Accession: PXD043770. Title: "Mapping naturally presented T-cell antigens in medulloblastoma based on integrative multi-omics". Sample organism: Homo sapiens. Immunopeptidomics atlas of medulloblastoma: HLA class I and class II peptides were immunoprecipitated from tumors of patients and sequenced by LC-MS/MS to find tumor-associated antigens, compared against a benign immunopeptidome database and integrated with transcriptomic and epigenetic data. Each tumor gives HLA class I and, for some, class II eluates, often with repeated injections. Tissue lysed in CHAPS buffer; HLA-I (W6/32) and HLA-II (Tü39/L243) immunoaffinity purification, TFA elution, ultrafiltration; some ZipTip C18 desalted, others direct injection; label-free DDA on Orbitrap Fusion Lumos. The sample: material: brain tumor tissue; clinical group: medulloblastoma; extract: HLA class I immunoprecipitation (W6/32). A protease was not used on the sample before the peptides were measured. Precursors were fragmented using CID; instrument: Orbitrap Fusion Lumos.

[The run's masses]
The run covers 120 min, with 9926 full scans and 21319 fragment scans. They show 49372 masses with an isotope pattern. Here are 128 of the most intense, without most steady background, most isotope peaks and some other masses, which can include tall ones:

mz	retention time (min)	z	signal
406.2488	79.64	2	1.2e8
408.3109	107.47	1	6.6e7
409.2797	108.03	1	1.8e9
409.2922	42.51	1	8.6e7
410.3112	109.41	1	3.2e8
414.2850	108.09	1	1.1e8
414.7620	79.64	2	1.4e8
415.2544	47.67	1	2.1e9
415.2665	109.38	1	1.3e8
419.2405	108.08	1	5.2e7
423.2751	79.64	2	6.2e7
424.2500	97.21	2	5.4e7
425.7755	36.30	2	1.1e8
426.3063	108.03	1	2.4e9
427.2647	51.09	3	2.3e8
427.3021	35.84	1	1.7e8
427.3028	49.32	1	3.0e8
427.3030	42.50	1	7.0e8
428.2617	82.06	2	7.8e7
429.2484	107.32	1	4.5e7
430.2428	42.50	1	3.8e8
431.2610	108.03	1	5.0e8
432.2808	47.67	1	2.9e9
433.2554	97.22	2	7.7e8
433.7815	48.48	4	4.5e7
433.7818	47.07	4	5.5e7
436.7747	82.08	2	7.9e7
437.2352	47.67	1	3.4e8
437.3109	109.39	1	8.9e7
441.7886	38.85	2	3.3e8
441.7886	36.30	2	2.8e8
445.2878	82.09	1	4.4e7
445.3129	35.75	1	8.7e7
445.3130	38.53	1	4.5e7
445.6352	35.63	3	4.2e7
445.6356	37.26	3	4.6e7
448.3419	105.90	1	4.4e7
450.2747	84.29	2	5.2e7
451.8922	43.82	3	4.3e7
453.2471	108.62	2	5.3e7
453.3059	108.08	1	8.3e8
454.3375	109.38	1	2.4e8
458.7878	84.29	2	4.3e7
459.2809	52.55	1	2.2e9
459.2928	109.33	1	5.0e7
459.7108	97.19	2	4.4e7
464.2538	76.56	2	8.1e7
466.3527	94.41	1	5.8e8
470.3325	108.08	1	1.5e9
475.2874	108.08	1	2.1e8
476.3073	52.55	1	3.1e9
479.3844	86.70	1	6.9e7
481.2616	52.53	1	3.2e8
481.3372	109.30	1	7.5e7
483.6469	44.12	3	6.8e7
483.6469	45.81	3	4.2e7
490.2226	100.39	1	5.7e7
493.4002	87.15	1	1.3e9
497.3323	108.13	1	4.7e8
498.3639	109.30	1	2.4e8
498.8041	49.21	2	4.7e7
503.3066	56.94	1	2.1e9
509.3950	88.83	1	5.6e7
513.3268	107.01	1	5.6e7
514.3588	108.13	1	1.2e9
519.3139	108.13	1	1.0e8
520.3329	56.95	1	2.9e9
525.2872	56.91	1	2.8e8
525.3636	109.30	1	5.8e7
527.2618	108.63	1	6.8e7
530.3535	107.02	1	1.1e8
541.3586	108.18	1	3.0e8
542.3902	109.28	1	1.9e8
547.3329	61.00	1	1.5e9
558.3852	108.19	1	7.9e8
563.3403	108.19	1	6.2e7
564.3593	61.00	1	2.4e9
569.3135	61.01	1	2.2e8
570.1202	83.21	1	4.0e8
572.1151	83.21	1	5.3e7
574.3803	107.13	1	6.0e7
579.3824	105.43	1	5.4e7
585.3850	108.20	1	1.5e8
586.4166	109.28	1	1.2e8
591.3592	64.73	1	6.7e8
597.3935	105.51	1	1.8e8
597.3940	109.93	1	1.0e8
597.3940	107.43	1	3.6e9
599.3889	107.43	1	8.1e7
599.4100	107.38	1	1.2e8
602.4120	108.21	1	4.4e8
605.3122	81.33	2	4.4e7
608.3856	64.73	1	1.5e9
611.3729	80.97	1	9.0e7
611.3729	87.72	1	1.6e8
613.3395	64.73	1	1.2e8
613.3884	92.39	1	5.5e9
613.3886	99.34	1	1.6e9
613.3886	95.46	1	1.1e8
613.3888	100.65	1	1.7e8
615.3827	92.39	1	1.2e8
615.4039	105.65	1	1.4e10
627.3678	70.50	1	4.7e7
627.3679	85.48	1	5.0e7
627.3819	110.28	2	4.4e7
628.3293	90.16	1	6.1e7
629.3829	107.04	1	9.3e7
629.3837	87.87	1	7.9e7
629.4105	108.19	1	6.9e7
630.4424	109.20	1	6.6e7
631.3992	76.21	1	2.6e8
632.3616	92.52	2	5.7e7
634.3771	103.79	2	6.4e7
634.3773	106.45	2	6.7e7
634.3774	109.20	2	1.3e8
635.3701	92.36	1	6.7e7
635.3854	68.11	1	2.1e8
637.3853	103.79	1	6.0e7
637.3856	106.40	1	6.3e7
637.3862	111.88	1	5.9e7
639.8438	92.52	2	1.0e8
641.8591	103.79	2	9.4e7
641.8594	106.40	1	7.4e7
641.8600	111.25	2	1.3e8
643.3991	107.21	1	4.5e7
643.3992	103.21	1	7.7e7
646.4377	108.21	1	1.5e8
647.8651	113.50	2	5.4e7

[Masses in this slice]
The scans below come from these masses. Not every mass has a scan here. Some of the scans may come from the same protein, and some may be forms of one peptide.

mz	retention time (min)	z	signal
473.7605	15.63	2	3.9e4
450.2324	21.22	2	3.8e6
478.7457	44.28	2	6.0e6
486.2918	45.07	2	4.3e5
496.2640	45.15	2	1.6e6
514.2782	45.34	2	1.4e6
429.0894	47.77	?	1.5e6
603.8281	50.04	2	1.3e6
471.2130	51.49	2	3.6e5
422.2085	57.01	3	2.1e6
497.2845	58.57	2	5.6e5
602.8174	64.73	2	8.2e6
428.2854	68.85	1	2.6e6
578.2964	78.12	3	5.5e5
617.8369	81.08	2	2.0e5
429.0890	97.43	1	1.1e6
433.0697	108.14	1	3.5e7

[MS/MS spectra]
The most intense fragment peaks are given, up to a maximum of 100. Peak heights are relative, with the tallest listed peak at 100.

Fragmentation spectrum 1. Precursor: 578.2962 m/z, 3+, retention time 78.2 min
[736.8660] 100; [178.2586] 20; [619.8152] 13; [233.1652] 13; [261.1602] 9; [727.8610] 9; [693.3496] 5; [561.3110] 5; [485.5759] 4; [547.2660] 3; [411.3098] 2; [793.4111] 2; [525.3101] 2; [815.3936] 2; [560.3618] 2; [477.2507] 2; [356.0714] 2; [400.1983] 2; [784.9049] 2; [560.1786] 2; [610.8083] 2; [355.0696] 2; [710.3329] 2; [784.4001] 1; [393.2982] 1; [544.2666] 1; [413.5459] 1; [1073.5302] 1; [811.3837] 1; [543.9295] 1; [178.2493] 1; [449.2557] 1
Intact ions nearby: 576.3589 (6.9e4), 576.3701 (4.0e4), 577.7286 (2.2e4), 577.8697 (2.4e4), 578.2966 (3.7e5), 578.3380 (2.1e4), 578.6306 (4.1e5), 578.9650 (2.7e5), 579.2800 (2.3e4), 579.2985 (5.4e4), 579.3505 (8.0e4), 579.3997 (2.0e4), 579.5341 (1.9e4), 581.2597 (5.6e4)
Ions assigned:
400.1983 y3 +PHF
547.2660 y4 +F
710.3329 y5 +Y
811.3837 y6 +T
619.8152 y10^2
736.8660 y12^2 +SF
793.4111 y13^2 +L
261.1602 b2 +FL
693.3496 b6
784.4001 b13^2
610.8083 y10-H2O^2
727.8610 y12-H2O^2
784.9049 y13-NH3^2
477.2507 b4-H2O
233.1652 a2
Best hit: FLSFPTTKTYFPHF (prob. 99%)

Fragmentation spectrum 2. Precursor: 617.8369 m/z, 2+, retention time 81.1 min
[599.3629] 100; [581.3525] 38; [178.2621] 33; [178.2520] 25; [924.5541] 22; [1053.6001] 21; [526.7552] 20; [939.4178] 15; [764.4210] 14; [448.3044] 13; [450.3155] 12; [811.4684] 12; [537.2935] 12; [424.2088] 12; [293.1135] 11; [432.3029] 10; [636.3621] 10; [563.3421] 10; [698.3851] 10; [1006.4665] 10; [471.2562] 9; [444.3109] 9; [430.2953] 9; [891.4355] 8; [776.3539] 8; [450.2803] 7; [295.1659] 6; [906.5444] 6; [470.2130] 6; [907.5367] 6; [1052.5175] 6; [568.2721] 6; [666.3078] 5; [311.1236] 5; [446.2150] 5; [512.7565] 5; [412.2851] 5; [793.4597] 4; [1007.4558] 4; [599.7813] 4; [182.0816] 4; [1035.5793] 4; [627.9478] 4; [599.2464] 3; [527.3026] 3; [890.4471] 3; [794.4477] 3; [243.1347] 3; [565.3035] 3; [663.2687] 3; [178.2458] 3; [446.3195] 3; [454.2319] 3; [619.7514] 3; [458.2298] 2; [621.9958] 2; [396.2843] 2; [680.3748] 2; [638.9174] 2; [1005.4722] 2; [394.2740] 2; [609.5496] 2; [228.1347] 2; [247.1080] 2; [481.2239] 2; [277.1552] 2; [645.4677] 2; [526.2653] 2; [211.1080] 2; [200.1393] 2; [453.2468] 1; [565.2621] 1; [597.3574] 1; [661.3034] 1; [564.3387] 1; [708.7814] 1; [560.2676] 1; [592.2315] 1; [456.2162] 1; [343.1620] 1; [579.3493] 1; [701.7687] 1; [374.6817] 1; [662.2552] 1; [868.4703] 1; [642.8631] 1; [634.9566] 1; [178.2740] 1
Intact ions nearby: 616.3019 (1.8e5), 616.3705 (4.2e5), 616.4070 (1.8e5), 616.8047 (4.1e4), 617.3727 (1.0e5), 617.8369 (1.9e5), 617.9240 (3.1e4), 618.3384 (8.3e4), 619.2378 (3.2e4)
Ions assigned:
182.0816 y1 +Y
311.1236 y2 +E
424.2088 y3 +L
537.2935 y4 +L
636.3621 y5 +V
764.4210 y6 +Q
471.2562 b5
698.3851 b7 +QV
811.4684 b8 +L
924.5541 b9 +L
1053.6001 b10 +E
293.1135 y2-H2O
453.2468 b5-H2O
454.2319 b5-NH3
680.3748 b7-H2O
793.4597 b8-H2O
794.4477 b8-NH3
906.5444 b9-H2O
1035.5793 b10-H2O
Best hit: SIGNVQVLLEY (prob. 99%)

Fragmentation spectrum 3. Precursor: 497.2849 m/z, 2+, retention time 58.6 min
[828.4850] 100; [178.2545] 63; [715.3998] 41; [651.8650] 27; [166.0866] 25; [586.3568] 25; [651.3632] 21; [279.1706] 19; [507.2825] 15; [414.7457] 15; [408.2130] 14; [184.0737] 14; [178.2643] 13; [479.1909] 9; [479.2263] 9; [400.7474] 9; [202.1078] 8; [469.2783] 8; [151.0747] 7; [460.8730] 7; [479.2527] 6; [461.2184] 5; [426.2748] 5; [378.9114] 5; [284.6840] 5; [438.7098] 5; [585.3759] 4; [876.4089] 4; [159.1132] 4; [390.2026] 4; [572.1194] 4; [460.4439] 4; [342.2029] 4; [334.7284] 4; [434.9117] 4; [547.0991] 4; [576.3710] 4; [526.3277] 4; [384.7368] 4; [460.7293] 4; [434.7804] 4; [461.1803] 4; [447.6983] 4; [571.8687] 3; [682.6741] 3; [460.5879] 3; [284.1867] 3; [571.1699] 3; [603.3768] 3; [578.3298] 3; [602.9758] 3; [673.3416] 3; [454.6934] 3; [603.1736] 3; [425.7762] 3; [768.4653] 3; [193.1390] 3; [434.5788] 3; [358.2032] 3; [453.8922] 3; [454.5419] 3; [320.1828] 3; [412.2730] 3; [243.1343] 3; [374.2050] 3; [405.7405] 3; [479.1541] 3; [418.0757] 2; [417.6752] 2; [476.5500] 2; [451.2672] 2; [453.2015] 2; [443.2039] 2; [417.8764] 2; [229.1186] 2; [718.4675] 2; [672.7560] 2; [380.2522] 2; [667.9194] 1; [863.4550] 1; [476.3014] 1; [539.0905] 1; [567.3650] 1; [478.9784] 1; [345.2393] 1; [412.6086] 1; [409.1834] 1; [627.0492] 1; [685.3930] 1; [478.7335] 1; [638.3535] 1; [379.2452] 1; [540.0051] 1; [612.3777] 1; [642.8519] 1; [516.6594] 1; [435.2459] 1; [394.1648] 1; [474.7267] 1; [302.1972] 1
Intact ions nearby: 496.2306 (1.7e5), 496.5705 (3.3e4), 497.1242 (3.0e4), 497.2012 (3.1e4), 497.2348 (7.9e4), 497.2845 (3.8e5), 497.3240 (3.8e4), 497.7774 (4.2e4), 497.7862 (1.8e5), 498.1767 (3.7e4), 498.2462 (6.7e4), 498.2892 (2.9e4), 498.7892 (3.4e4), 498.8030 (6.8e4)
Ions assigned:
166.0866 y1 +F
279.1706 y2 +I
408.2130 y3 +E
507.2825 y4 +V
374.2050 b4
586.3568 b6 +IV
715.3998 b7 +E
358.2032 b7^2
828.4850 b8 +I
414.7457 b8^2
390.2026 y3-H2O
469.2783 b5-H2O
405.7405 b8-H2O^2
229.1186 internal-VE
243.1343 internal-EI
342.2029 internal-IVE
Best hit: KSSAIVEIF (prob. 99%)

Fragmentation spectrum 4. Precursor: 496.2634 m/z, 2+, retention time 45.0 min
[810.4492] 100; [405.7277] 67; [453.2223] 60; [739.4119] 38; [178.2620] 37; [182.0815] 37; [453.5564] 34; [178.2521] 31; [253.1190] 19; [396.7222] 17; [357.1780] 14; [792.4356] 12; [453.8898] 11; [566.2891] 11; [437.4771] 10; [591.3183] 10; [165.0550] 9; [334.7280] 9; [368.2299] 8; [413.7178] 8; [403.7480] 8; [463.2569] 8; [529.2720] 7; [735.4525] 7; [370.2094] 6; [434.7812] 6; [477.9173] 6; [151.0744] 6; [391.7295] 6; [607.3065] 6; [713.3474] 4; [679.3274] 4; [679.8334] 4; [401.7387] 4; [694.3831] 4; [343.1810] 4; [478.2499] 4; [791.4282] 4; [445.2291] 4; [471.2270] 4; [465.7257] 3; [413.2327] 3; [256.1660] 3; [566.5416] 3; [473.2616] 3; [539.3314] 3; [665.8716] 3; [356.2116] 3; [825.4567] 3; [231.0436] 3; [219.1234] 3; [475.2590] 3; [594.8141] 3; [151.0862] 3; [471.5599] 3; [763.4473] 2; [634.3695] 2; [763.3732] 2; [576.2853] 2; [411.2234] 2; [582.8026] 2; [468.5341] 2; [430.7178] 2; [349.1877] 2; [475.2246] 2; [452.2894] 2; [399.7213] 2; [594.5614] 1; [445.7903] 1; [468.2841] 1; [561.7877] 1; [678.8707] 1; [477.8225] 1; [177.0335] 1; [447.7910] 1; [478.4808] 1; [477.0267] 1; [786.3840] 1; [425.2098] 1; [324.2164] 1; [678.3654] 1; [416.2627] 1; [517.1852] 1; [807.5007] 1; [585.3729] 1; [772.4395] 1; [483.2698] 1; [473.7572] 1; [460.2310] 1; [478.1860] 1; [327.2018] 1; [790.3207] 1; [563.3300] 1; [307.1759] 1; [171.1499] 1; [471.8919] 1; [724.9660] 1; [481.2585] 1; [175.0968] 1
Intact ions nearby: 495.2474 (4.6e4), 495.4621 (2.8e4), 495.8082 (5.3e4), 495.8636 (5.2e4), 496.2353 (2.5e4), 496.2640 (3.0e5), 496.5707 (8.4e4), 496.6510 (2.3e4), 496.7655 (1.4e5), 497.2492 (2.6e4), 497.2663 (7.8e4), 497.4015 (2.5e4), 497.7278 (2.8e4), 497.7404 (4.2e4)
Ions assigned:
182.0815 y1 +Y
253.1190 y2 +A
463.2569 y4 +PL
529.2720 b5
739.4119 b7 +PL
370.2094 b7^2
810.4492 b8 +A
405.7277 b8^2
792.4356 b8-H2O
396.7222 b8-H2O^2
Best hit: RIGSDPLAY (prob. 90%)

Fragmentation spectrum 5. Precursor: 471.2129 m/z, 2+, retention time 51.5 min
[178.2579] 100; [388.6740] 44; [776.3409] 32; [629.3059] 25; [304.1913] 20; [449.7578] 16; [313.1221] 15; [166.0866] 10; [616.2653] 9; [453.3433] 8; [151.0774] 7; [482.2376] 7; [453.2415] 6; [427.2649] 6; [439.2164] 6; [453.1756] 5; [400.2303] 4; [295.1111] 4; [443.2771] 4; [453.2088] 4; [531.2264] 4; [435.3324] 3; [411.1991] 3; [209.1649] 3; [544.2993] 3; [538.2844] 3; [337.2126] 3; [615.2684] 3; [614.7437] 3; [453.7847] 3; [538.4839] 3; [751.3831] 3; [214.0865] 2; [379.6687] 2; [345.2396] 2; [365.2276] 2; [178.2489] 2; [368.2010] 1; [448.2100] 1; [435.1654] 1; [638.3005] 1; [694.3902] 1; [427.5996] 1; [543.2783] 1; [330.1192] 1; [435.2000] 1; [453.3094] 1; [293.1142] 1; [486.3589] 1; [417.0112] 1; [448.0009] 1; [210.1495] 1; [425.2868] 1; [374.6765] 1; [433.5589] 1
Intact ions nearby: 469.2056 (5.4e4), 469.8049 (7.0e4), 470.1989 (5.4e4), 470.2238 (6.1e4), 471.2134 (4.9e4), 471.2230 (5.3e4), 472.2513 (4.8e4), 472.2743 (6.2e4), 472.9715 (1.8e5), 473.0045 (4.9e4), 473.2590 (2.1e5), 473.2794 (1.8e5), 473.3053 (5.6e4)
Ions assigned:
166.0866 y1 +F
313.1221 y2 +M[Oxidation]
531.2264 y4 +AF
411.1991 b4
482.2376 b5 +A
629.3059 b6 +F
776.3409 b7 +M[Oxidation]
388.6740 b7^2
295.1111 y2-H2O
379.6687 b7-H2O^2
439.2164 parent-CH4SO^2
Best hit: HSSVAFM[Oxidation]F (prob. 95%)

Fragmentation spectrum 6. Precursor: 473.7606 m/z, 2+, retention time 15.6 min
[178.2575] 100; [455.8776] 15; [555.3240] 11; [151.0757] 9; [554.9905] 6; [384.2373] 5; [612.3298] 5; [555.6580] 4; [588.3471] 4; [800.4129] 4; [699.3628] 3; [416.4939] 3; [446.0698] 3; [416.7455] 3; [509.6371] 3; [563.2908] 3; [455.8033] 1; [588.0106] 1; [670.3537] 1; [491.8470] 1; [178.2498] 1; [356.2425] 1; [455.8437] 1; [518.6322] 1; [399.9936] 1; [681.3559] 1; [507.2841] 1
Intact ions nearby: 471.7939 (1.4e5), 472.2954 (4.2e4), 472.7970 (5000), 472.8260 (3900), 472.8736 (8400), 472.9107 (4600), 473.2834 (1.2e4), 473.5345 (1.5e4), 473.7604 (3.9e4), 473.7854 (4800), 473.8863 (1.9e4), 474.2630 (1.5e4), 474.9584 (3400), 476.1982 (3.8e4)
Ions assigned:
563.2908 y5
384.2373 b4
612.3298 b6 +PM
699.3628 b7 +S
800.4129 b8 +T
681.3559 b7-H2O
356.2425 a4
Best hit: RGAVPMSTK (prob. 90%)

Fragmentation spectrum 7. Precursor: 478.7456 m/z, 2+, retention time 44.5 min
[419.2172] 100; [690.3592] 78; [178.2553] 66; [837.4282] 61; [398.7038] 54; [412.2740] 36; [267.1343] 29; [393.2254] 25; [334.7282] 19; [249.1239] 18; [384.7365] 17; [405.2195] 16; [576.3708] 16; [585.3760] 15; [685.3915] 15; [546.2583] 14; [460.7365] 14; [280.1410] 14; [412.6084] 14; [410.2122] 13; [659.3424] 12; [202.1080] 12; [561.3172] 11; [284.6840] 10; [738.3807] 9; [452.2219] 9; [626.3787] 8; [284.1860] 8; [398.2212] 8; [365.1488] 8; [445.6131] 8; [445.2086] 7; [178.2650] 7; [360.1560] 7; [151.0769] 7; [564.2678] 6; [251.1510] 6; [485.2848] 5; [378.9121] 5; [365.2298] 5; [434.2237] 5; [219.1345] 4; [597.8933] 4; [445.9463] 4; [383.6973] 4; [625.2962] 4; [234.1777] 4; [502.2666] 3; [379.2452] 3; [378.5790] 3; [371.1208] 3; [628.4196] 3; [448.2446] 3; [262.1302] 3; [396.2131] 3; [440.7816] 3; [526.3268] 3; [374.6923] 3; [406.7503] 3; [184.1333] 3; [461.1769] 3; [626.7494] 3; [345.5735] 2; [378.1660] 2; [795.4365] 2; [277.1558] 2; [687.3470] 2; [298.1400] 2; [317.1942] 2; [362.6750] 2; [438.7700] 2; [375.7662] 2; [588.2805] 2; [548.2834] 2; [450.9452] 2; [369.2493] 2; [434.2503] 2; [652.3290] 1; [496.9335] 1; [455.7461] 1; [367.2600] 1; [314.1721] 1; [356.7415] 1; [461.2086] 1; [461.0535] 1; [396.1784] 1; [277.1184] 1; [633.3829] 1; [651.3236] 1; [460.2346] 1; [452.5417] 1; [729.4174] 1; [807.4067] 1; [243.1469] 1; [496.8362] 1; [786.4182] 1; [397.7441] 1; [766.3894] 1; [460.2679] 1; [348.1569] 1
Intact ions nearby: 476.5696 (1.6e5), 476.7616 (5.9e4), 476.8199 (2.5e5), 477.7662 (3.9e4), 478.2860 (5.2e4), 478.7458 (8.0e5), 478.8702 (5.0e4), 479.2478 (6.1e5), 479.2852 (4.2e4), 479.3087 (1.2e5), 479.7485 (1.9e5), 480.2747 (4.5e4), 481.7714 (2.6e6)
Ions assigned:
267.1343 y2 +FT
396.1784 y3 +E
564.2678 y5 +PA
280.1410 b3 +AAH
393.2254 b4 +L
561.3172 b6 +PA
690.3592 b7 +E
837.4282 b8 +F
419.2172 b8^2
249.1239 y2-H2O
378.1660 y3-H2O
546.2583 y5-H2O
659.3424 y6-H2O
398.7038 y7-H2O^2
434.2237 y8-H2O^2
262.1302 b3-H2O
410.2122 b8-H2O^2
365.2298 a4
251.1510 internal-HL
277.1184 internal-EF
298.1400 internal-PAE
348.1569 internal-AEF
445.2086 internal-PAEF
Best hit: AAHLPAEFT (prob. 99%)

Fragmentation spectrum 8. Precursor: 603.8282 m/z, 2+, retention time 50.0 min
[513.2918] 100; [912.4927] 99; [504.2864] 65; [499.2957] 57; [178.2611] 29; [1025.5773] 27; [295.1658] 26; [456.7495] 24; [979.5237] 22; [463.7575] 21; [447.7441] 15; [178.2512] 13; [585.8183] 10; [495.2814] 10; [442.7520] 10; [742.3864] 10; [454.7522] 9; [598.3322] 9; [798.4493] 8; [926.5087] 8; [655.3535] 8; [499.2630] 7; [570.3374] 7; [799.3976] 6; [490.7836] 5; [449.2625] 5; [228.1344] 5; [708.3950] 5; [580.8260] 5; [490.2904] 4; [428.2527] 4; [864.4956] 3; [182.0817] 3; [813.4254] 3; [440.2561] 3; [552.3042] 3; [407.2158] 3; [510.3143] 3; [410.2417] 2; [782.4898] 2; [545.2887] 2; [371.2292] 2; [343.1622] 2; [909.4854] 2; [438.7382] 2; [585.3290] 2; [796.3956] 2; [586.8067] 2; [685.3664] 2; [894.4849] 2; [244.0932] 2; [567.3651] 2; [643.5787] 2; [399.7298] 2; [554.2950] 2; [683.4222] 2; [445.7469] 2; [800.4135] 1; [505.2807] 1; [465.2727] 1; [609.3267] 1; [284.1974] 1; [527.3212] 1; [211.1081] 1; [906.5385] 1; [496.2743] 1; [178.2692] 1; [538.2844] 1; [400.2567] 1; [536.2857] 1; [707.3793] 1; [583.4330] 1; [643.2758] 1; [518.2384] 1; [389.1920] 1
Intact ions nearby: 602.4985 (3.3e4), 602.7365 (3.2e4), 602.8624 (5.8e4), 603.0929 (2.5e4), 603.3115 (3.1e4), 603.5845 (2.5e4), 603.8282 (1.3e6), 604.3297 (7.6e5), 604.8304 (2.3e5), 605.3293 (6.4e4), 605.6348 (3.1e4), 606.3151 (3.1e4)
Ions assigned:
182.0817 y1 +Y
295.1658 y2 +L
465.2727 y4 +GL
552.3042 y5 +S
609.3267 y6 +G
708.3950 y7 +V
864.4956 y8 +R
979.5237 y9 +D
554.2950 y10^2 +Q
228.1344 b2 +VQ
343.1622 b3 +D
499.2630 b4 +R
598.3322 b5 +V
655.3535 b6 +G
742.3864 b7 +S
912.4927 b9 +GL
456.7495 b9^2
1025.5773 b10 +L
513.2918 b10^2
545.2887 y10-H2O^2
211.1081 b2-NH3
894.4849 b9-H2O
447.7441 b9-H2O^2
504.2864 b10-H2O^2
570.3374 a5
244.0932 internal-QD
284.1974 internal-GLL
371.2292 internal-SGLL
Best hit: VQDRVGSGLLY (prob. 99%)

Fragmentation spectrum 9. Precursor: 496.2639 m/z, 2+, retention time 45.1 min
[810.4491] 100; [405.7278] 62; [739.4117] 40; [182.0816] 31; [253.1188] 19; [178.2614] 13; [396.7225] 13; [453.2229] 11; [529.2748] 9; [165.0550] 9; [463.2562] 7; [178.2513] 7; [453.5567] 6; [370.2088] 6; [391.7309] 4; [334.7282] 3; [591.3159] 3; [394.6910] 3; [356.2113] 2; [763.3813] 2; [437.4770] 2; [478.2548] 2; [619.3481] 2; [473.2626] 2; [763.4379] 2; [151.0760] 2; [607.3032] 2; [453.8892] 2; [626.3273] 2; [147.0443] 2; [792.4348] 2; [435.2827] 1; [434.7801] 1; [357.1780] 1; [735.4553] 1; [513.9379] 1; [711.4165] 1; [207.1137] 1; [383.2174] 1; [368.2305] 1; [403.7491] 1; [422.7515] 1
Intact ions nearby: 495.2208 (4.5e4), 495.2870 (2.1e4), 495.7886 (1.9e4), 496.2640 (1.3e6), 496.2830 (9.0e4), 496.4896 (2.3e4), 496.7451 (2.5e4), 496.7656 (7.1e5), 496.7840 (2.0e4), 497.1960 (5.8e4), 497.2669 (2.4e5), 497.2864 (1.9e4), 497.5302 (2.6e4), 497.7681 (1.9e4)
The same precursor as scan 4 and at about the same time. Shared peaks include that scan's b5, b7, b7^2, b8, b8^2, y1, y2 and y4.
Ions assigned:
182.0816 y1 +Y
253.1188 y2 +A
463.2562 y4 +PL
529.2748 b5
626.3273 b6 +P
739.4117 b7 +L
370.2088 b7^2
810.4491 b8 +A
405.7278 b8^2
792.4348 b8-H2O
396.7225 b8-H2O^2
711.4165 a7
Best hit: RIGSDPLAY (prob. 99%)

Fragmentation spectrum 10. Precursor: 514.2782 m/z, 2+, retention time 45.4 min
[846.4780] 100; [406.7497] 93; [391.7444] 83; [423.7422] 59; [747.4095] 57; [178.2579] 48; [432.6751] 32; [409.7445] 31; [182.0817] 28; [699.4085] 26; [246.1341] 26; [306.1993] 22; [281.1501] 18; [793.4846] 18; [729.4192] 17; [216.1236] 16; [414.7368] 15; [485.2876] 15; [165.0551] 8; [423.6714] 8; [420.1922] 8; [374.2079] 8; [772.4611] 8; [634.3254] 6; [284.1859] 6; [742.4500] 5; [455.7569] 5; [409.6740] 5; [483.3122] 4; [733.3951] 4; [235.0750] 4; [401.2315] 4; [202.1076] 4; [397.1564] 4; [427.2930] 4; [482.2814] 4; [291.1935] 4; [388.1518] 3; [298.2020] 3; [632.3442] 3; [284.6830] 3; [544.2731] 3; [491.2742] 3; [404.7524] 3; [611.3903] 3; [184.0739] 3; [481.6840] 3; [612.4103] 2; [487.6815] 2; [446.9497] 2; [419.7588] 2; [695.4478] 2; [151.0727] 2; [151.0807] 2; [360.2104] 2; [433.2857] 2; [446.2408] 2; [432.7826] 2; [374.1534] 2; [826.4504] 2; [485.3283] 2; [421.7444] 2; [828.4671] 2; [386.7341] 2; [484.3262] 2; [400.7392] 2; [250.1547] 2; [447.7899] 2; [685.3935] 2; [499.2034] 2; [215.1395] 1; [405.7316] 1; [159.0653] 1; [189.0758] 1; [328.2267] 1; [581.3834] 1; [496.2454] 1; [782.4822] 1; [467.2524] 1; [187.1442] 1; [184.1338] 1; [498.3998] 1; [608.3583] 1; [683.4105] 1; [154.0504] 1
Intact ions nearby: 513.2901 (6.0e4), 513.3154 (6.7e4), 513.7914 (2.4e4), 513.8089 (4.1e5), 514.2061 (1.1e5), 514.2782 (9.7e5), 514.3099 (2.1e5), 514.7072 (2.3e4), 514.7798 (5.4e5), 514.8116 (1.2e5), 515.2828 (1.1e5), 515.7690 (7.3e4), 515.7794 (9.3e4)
Ions assigned:
182.0817 y1 +Y
281.1501 y2 +V
793.4846 y7
235.0750 b2 +SM[Oxidation]
420.1922 b4 +GK
634.3254 b6 +TL
747.4095 b7 +L
374.2079 b7^2
846.4780 b8 +V
423.7422 b8^2
683.4105 b7-CH4SO
782.4822 b8-CH4SO
828.4671 b8-H2O
414.7368 b8-H2O^2
482.2814 parent-CH4SO^2
328.2267 internal-TLL
427.2930 internal-TLLV
Best hit: SM[Oxidation]GKTLLVY (prob. 99%)

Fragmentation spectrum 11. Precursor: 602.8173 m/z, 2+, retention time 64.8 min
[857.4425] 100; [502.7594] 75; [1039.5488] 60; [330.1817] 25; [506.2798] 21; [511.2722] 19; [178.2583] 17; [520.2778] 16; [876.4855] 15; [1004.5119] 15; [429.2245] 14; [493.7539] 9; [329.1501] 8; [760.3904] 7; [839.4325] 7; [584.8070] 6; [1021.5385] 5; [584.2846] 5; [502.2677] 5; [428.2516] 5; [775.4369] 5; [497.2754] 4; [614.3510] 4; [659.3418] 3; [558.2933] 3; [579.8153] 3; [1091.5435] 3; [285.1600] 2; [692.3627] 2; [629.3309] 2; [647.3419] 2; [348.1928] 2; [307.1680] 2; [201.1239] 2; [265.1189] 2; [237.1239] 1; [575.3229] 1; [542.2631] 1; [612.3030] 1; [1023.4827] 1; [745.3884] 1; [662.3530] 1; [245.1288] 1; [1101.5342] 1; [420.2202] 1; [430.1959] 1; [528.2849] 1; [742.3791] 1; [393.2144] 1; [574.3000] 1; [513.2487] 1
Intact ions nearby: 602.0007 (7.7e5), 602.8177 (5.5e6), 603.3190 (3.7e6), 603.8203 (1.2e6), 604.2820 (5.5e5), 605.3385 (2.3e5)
Ions assigned:
329.1501 y2 +YF
430.1959 y3 +T
558.2933 y4 +K
659.3418 y5 +T
760.3904 y6 +T
857.4425 y7 +P
429.2245 y7^2
1004.5119 y8 +F
502.7594 y8^2
1091.5435 y9 +S
201.1239 b2 +LS
348.1928 b3 +F
647.3419 b6 +PTT
775.4369 b7 +K
876.4855 b8 +T
1039.5488 b9 +Y
520.2778 b9^2
742.3791 y6-H2O
839.4325 y7-H2O
420.2202 y7-H2O^2
493.7539 y8-H2O^2
330.1817 b3-H2O
528.2849 b5-H2O
629.3309 b6-H2O
1021.5385 b9-H2O
511.2722 b9-H2O^2
237.1239 internal-TY-CO
245.1288 internal-FP
265.1189 internal-TY
393.2144 internal-KTY
428.2516 internal-PTTK
692.3627 internal-PTTKTY
Best hit: LSFPTTKTYF (prob. 99%)

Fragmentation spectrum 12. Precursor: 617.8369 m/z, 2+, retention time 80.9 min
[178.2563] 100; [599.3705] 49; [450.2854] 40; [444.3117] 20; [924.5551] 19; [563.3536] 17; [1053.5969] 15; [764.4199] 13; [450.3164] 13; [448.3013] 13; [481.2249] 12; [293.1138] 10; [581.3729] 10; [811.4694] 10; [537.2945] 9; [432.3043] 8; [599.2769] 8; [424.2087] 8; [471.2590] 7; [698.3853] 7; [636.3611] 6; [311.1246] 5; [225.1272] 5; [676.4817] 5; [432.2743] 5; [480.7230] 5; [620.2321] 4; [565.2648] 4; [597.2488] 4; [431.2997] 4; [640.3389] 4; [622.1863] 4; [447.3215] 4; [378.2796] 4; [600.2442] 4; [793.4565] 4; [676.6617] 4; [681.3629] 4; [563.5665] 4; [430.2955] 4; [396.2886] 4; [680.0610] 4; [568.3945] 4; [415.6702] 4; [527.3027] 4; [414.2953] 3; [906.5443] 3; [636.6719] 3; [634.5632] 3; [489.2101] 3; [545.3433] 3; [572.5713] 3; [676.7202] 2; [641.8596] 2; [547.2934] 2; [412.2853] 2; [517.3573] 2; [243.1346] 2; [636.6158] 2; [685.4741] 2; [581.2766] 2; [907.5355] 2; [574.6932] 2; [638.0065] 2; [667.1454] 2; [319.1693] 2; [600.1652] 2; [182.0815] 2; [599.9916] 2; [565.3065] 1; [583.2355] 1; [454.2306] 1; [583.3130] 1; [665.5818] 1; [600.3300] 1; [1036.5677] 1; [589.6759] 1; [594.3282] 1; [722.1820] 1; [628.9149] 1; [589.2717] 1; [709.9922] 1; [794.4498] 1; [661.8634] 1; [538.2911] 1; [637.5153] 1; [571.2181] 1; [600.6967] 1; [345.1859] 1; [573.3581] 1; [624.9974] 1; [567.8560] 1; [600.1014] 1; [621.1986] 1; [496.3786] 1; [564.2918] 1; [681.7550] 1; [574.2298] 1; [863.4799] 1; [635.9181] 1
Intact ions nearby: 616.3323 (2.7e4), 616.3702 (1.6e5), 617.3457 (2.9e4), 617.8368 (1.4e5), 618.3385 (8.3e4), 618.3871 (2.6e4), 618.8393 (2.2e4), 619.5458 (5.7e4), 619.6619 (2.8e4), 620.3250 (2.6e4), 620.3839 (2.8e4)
Same precursor as scan 2 and at about the same time. Recurring here: scan 2's b9, b10, y1, y2, y3, y4, y5 and y6.
Ions assigned:
182.0815 y1 +Y
311.1246 y2 +E
424.2087 y3 +L
537.2945 y4 +L
636.3611 y5 +V
764.4199 y6 +Q
471.2590 b5
698.3853 b7 +QV
811.4694 b8 +L
924.5551 b9 +L
1053.5969 b10 +E
293.1138 y2-H2O
454.2306 b5-NH3
681.3629 b7-NH3
793.4565 b8-H2O
794.4498 b8-NH3
906.5443 b9-H2O
907.5355 b9-NH3
1036.5677 b10-NH3
Best hit: SIGNVQVLLEY (prob. 99%)

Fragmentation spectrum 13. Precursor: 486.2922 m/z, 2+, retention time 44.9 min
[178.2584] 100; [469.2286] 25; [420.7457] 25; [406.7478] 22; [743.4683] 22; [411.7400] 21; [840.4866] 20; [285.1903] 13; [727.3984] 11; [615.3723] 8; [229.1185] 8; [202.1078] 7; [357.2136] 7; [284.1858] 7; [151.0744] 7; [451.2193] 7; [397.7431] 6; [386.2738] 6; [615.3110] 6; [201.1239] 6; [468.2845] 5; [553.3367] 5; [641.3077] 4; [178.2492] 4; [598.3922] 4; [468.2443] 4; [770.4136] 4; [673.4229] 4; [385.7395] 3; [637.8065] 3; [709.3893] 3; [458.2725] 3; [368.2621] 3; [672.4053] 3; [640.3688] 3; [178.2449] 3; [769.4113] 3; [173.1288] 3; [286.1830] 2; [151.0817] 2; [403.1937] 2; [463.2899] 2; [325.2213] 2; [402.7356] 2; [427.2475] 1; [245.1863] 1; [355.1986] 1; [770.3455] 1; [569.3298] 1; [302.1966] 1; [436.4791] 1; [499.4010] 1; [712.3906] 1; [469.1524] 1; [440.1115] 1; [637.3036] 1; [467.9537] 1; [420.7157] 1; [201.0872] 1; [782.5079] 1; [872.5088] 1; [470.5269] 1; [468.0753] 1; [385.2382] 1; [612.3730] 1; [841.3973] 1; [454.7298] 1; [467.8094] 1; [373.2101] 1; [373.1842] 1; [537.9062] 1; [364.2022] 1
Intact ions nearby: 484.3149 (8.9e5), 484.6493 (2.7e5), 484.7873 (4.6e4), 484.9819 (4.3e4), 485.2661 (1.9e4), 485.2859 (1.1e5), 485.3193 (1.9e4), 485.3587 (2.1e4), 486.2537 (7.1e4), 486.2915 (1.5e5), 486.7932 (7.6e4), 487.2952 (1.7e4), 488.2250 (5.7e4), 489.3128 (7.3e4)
Ions assigned:
245.1863 y2 +IL
615.3723 y6
743.4683 y7 +K
872.5088 y8 +E
229.1185 b2 +VE
357.2136 b3 +K
553.3367 b5 +PV
640.3688 b6 +S
727.3984 b7 +S
364.2022 b7^2
840.4866 b8 +I
420.7457 b8^2
709.3893 b7-H2O
355.1986 b7-H2O^2
411.7400 b8-H2O^2
201.1239 a2
612.3730 a6
325.2213 internal-KPV
Best hit: VEKPVSSIL (prob. 95%)

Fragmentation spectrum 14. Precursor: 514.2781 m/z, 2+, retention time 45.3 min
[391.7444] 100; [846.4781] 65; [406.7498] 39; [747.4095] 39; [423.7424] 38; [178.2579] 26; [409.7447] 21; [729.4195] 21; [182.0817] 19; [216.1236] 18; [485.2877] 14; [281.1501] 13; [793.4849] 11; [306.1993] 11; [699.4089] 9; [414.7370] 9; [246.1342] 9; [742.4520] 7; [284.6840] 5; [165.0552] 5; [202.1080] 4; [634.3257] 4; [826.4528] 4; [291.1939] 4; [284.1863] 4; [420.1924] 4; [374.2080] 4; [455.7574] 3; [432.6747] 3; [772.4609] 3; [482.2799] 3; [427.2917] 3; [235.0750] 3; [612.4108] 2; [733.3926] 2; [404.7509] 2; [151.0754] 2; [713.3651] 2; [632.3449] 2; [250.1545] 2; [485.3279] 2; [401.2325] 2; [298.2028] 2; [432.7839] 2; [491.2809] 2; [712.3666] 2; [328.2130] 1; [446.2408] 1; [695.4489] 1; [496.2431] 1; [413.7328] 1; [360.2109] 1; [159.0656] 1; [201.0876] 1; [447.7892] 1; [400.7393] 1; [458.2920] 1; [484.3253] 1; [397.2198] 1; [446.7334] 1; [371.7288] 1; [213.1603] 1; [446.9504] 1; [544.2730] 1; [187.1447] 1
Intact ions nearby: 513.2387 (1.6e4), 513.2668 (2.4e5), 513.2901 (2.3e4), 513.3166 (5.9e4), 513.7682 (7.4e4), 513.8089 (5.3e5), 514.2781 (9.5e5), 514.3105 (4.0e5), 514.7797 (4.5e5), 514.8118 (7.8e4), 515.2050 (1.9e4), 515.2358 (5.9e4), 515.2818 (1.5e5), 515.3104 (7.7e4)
Same precursor as scan 10 and at about the same time. The peaks in common include scan 10's b6, b7, b7^2, b8, b8^2, y1, y2 and y7.
Ions assigned:
182.0817 y1 +Y
281.1501 y2 +V
793.4849 y7
235.0750 b2 +SM[Oxidation]
420.1924 b4 +GK
634.3257 b6 +TL
747.4095 b7 +L
374.2080 b7^2
846.4781 b8 +V
423.7424 b8^2
414.7370 b8-H2O^2
482.2799 parent-CH4SO^2
427.2917 internal-TLLV
Best hit: SM[Oxidation]GKTLLVY (prob. 99%)

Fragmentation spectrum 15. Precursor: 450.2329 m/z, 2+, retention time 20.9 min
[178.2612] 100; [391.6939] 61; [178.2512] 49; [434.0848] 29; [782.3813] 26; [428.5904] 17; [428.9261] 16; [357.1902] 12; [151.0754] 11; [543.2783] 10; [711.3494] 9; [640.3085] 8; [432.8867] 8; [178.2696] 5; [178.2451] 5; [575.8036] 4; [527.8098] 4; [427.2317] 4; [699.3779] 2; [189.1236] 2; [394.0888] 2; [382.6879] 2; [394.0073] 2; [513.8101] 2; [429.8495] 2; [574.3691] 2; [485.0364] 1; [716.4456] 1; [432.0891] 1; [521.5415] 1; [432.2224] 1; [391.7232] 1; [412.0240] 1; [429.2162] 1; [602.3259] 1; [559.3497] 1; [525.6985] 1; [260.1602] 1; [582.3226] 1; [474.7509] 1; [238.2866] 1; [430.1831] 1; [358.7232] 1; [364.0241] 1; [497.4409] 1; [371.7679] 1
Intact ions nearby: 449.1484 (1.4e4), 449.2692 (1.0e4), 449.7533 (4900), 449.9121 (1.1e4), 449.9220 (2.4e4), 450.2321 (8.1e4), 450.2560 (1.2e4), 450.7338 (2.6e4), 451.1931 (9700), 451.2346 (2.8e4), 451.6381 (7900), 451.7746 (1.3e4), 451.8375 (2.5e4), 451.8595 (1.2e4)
Ions assigned:
189.1236 y2 +AV
260.1602 y3 +A
543.2783 y6 +PGE
699.3779 y7 +R
357.1902 b3 +AER
640.3085 b6 +PGE
711.3494 b7 +A
782.3813 b8 +A
391.6939 b8^2
382.6879 b8-H2O^2
Best hit: AERPGEAAV (prob. 99%)

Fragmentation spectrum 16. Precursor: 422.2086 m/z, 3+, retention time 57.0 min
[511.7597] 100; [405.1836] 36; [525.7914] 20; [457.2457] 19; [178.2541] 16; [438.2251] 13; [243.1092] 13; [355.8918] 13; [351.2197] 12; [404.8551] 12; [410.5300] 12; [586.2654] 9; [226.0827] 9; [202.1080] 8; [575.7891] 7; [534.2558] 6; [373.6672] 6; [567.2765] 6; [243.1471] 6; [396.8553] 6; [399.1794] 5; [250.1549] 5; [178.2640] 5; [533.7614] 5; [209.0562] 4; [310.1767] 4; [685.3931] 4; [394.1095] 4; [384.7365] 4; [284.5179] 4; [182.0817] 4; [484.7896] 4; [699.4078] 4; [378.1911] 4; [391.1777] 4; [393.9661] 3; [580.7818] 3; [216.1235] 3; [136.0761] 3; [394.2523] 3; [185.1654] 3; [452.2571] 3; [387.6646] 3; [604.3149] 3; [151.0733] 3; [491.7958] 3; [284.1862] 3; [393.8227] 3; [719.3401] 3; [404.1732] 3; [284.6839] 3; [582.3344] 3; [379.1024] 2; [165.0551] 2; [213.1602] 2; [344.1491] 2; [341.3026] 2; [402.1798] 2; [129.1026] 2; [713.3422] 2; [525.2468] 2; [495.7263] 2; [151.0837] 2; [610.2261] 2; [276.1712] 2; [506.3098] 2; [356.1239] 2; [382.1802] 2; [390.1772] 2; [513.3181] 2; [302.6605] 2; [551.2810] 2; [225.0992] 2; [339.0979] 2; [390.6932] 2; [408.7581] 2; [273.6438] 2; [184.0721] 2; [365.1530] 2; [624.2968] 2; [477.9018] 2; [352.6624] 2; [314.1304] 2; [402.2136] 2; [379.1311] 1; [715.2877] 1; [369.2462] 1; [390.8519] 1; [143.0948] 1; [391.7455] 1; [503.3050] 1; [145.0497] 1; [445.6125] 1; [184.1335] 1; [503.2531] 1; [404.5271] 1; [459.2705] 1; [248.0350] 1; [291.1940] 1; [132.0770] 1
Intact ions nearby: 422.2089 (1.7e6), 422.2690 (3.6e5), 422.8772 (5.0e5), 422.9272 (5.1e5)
Ions assigned:
182.0817 y1 +Y
310.1767 y2 +K
457.2457 y3 +F
604.3149 y4 +F
302.6605 y4^2
719.3401 y5 +D
438.2251 y6^2 +R
511.7597 y7^2 +F
575.7891 y8^2 +Q
243.1092 b2 +NQ
390.1772 b3 +F
273.6438 b4^2 +R
567.2765 y8-NH3^2
225.0992 b2-H2O
226.0827 b2-NH3
533.7614 b8-NH3^2
136.0761 imm. Y
Best hit: NQFRDFFKY (prob. 99%)

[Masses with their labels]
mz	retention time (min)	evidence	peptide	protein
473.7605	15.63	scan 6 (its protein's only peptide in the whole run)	RGAVPMSTK	HCFC1R1 (rests on one peptide)
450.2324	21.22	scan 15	AERPGEAAV	MARCKS
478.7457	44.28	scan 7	AAHLPAEFT	HBA1 (or a close relative)
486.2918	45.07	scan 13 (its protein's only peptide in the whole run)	VEKPVSSIL	EVL (rests on one peptide)
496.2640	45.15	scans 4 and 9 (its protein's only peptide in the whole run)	RIGSDPLAY	SLC9A1 (rests on one peptide)
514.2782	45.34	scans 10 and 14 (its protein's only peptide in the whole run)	SM[Oxidation]GKTLLVY	THOC7 (rests on one peptide)
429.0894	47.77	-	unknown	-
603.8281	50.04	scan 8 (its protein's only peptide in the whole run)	VQDRVGSGLLY	KDM5B (rests on one peptide)
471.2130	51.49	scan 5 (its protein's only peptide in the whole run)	HSSVAFM[Oxidation]F	C15orf39 (rests on one peptide)
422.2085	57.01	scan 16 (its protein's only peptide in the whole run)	NQFRDFFKY	CAB39L (rests on one peptide)
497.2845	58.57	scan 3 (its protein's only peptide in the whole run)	KSSAIVEIF	LIMA1 (rests on one peptide)
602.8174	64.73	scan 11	LSFPTTKTYF	HBA1 (or a close relative)
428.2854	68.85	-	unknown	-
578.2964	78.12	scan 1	FLSFPTTKTYFPHF	HBA1 (or a close relative)
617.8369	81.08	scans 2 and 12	SIGNVQVLLEY	FXR1
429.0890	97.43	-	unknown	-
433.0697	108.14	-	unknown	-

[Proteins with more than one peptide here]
- Scans 1, 7 and 11: 3 peptides of Hemoglobin subunit alpha (HBA1, P69905). These scans cover residues 34-47 and 111-119 of its 142 residues.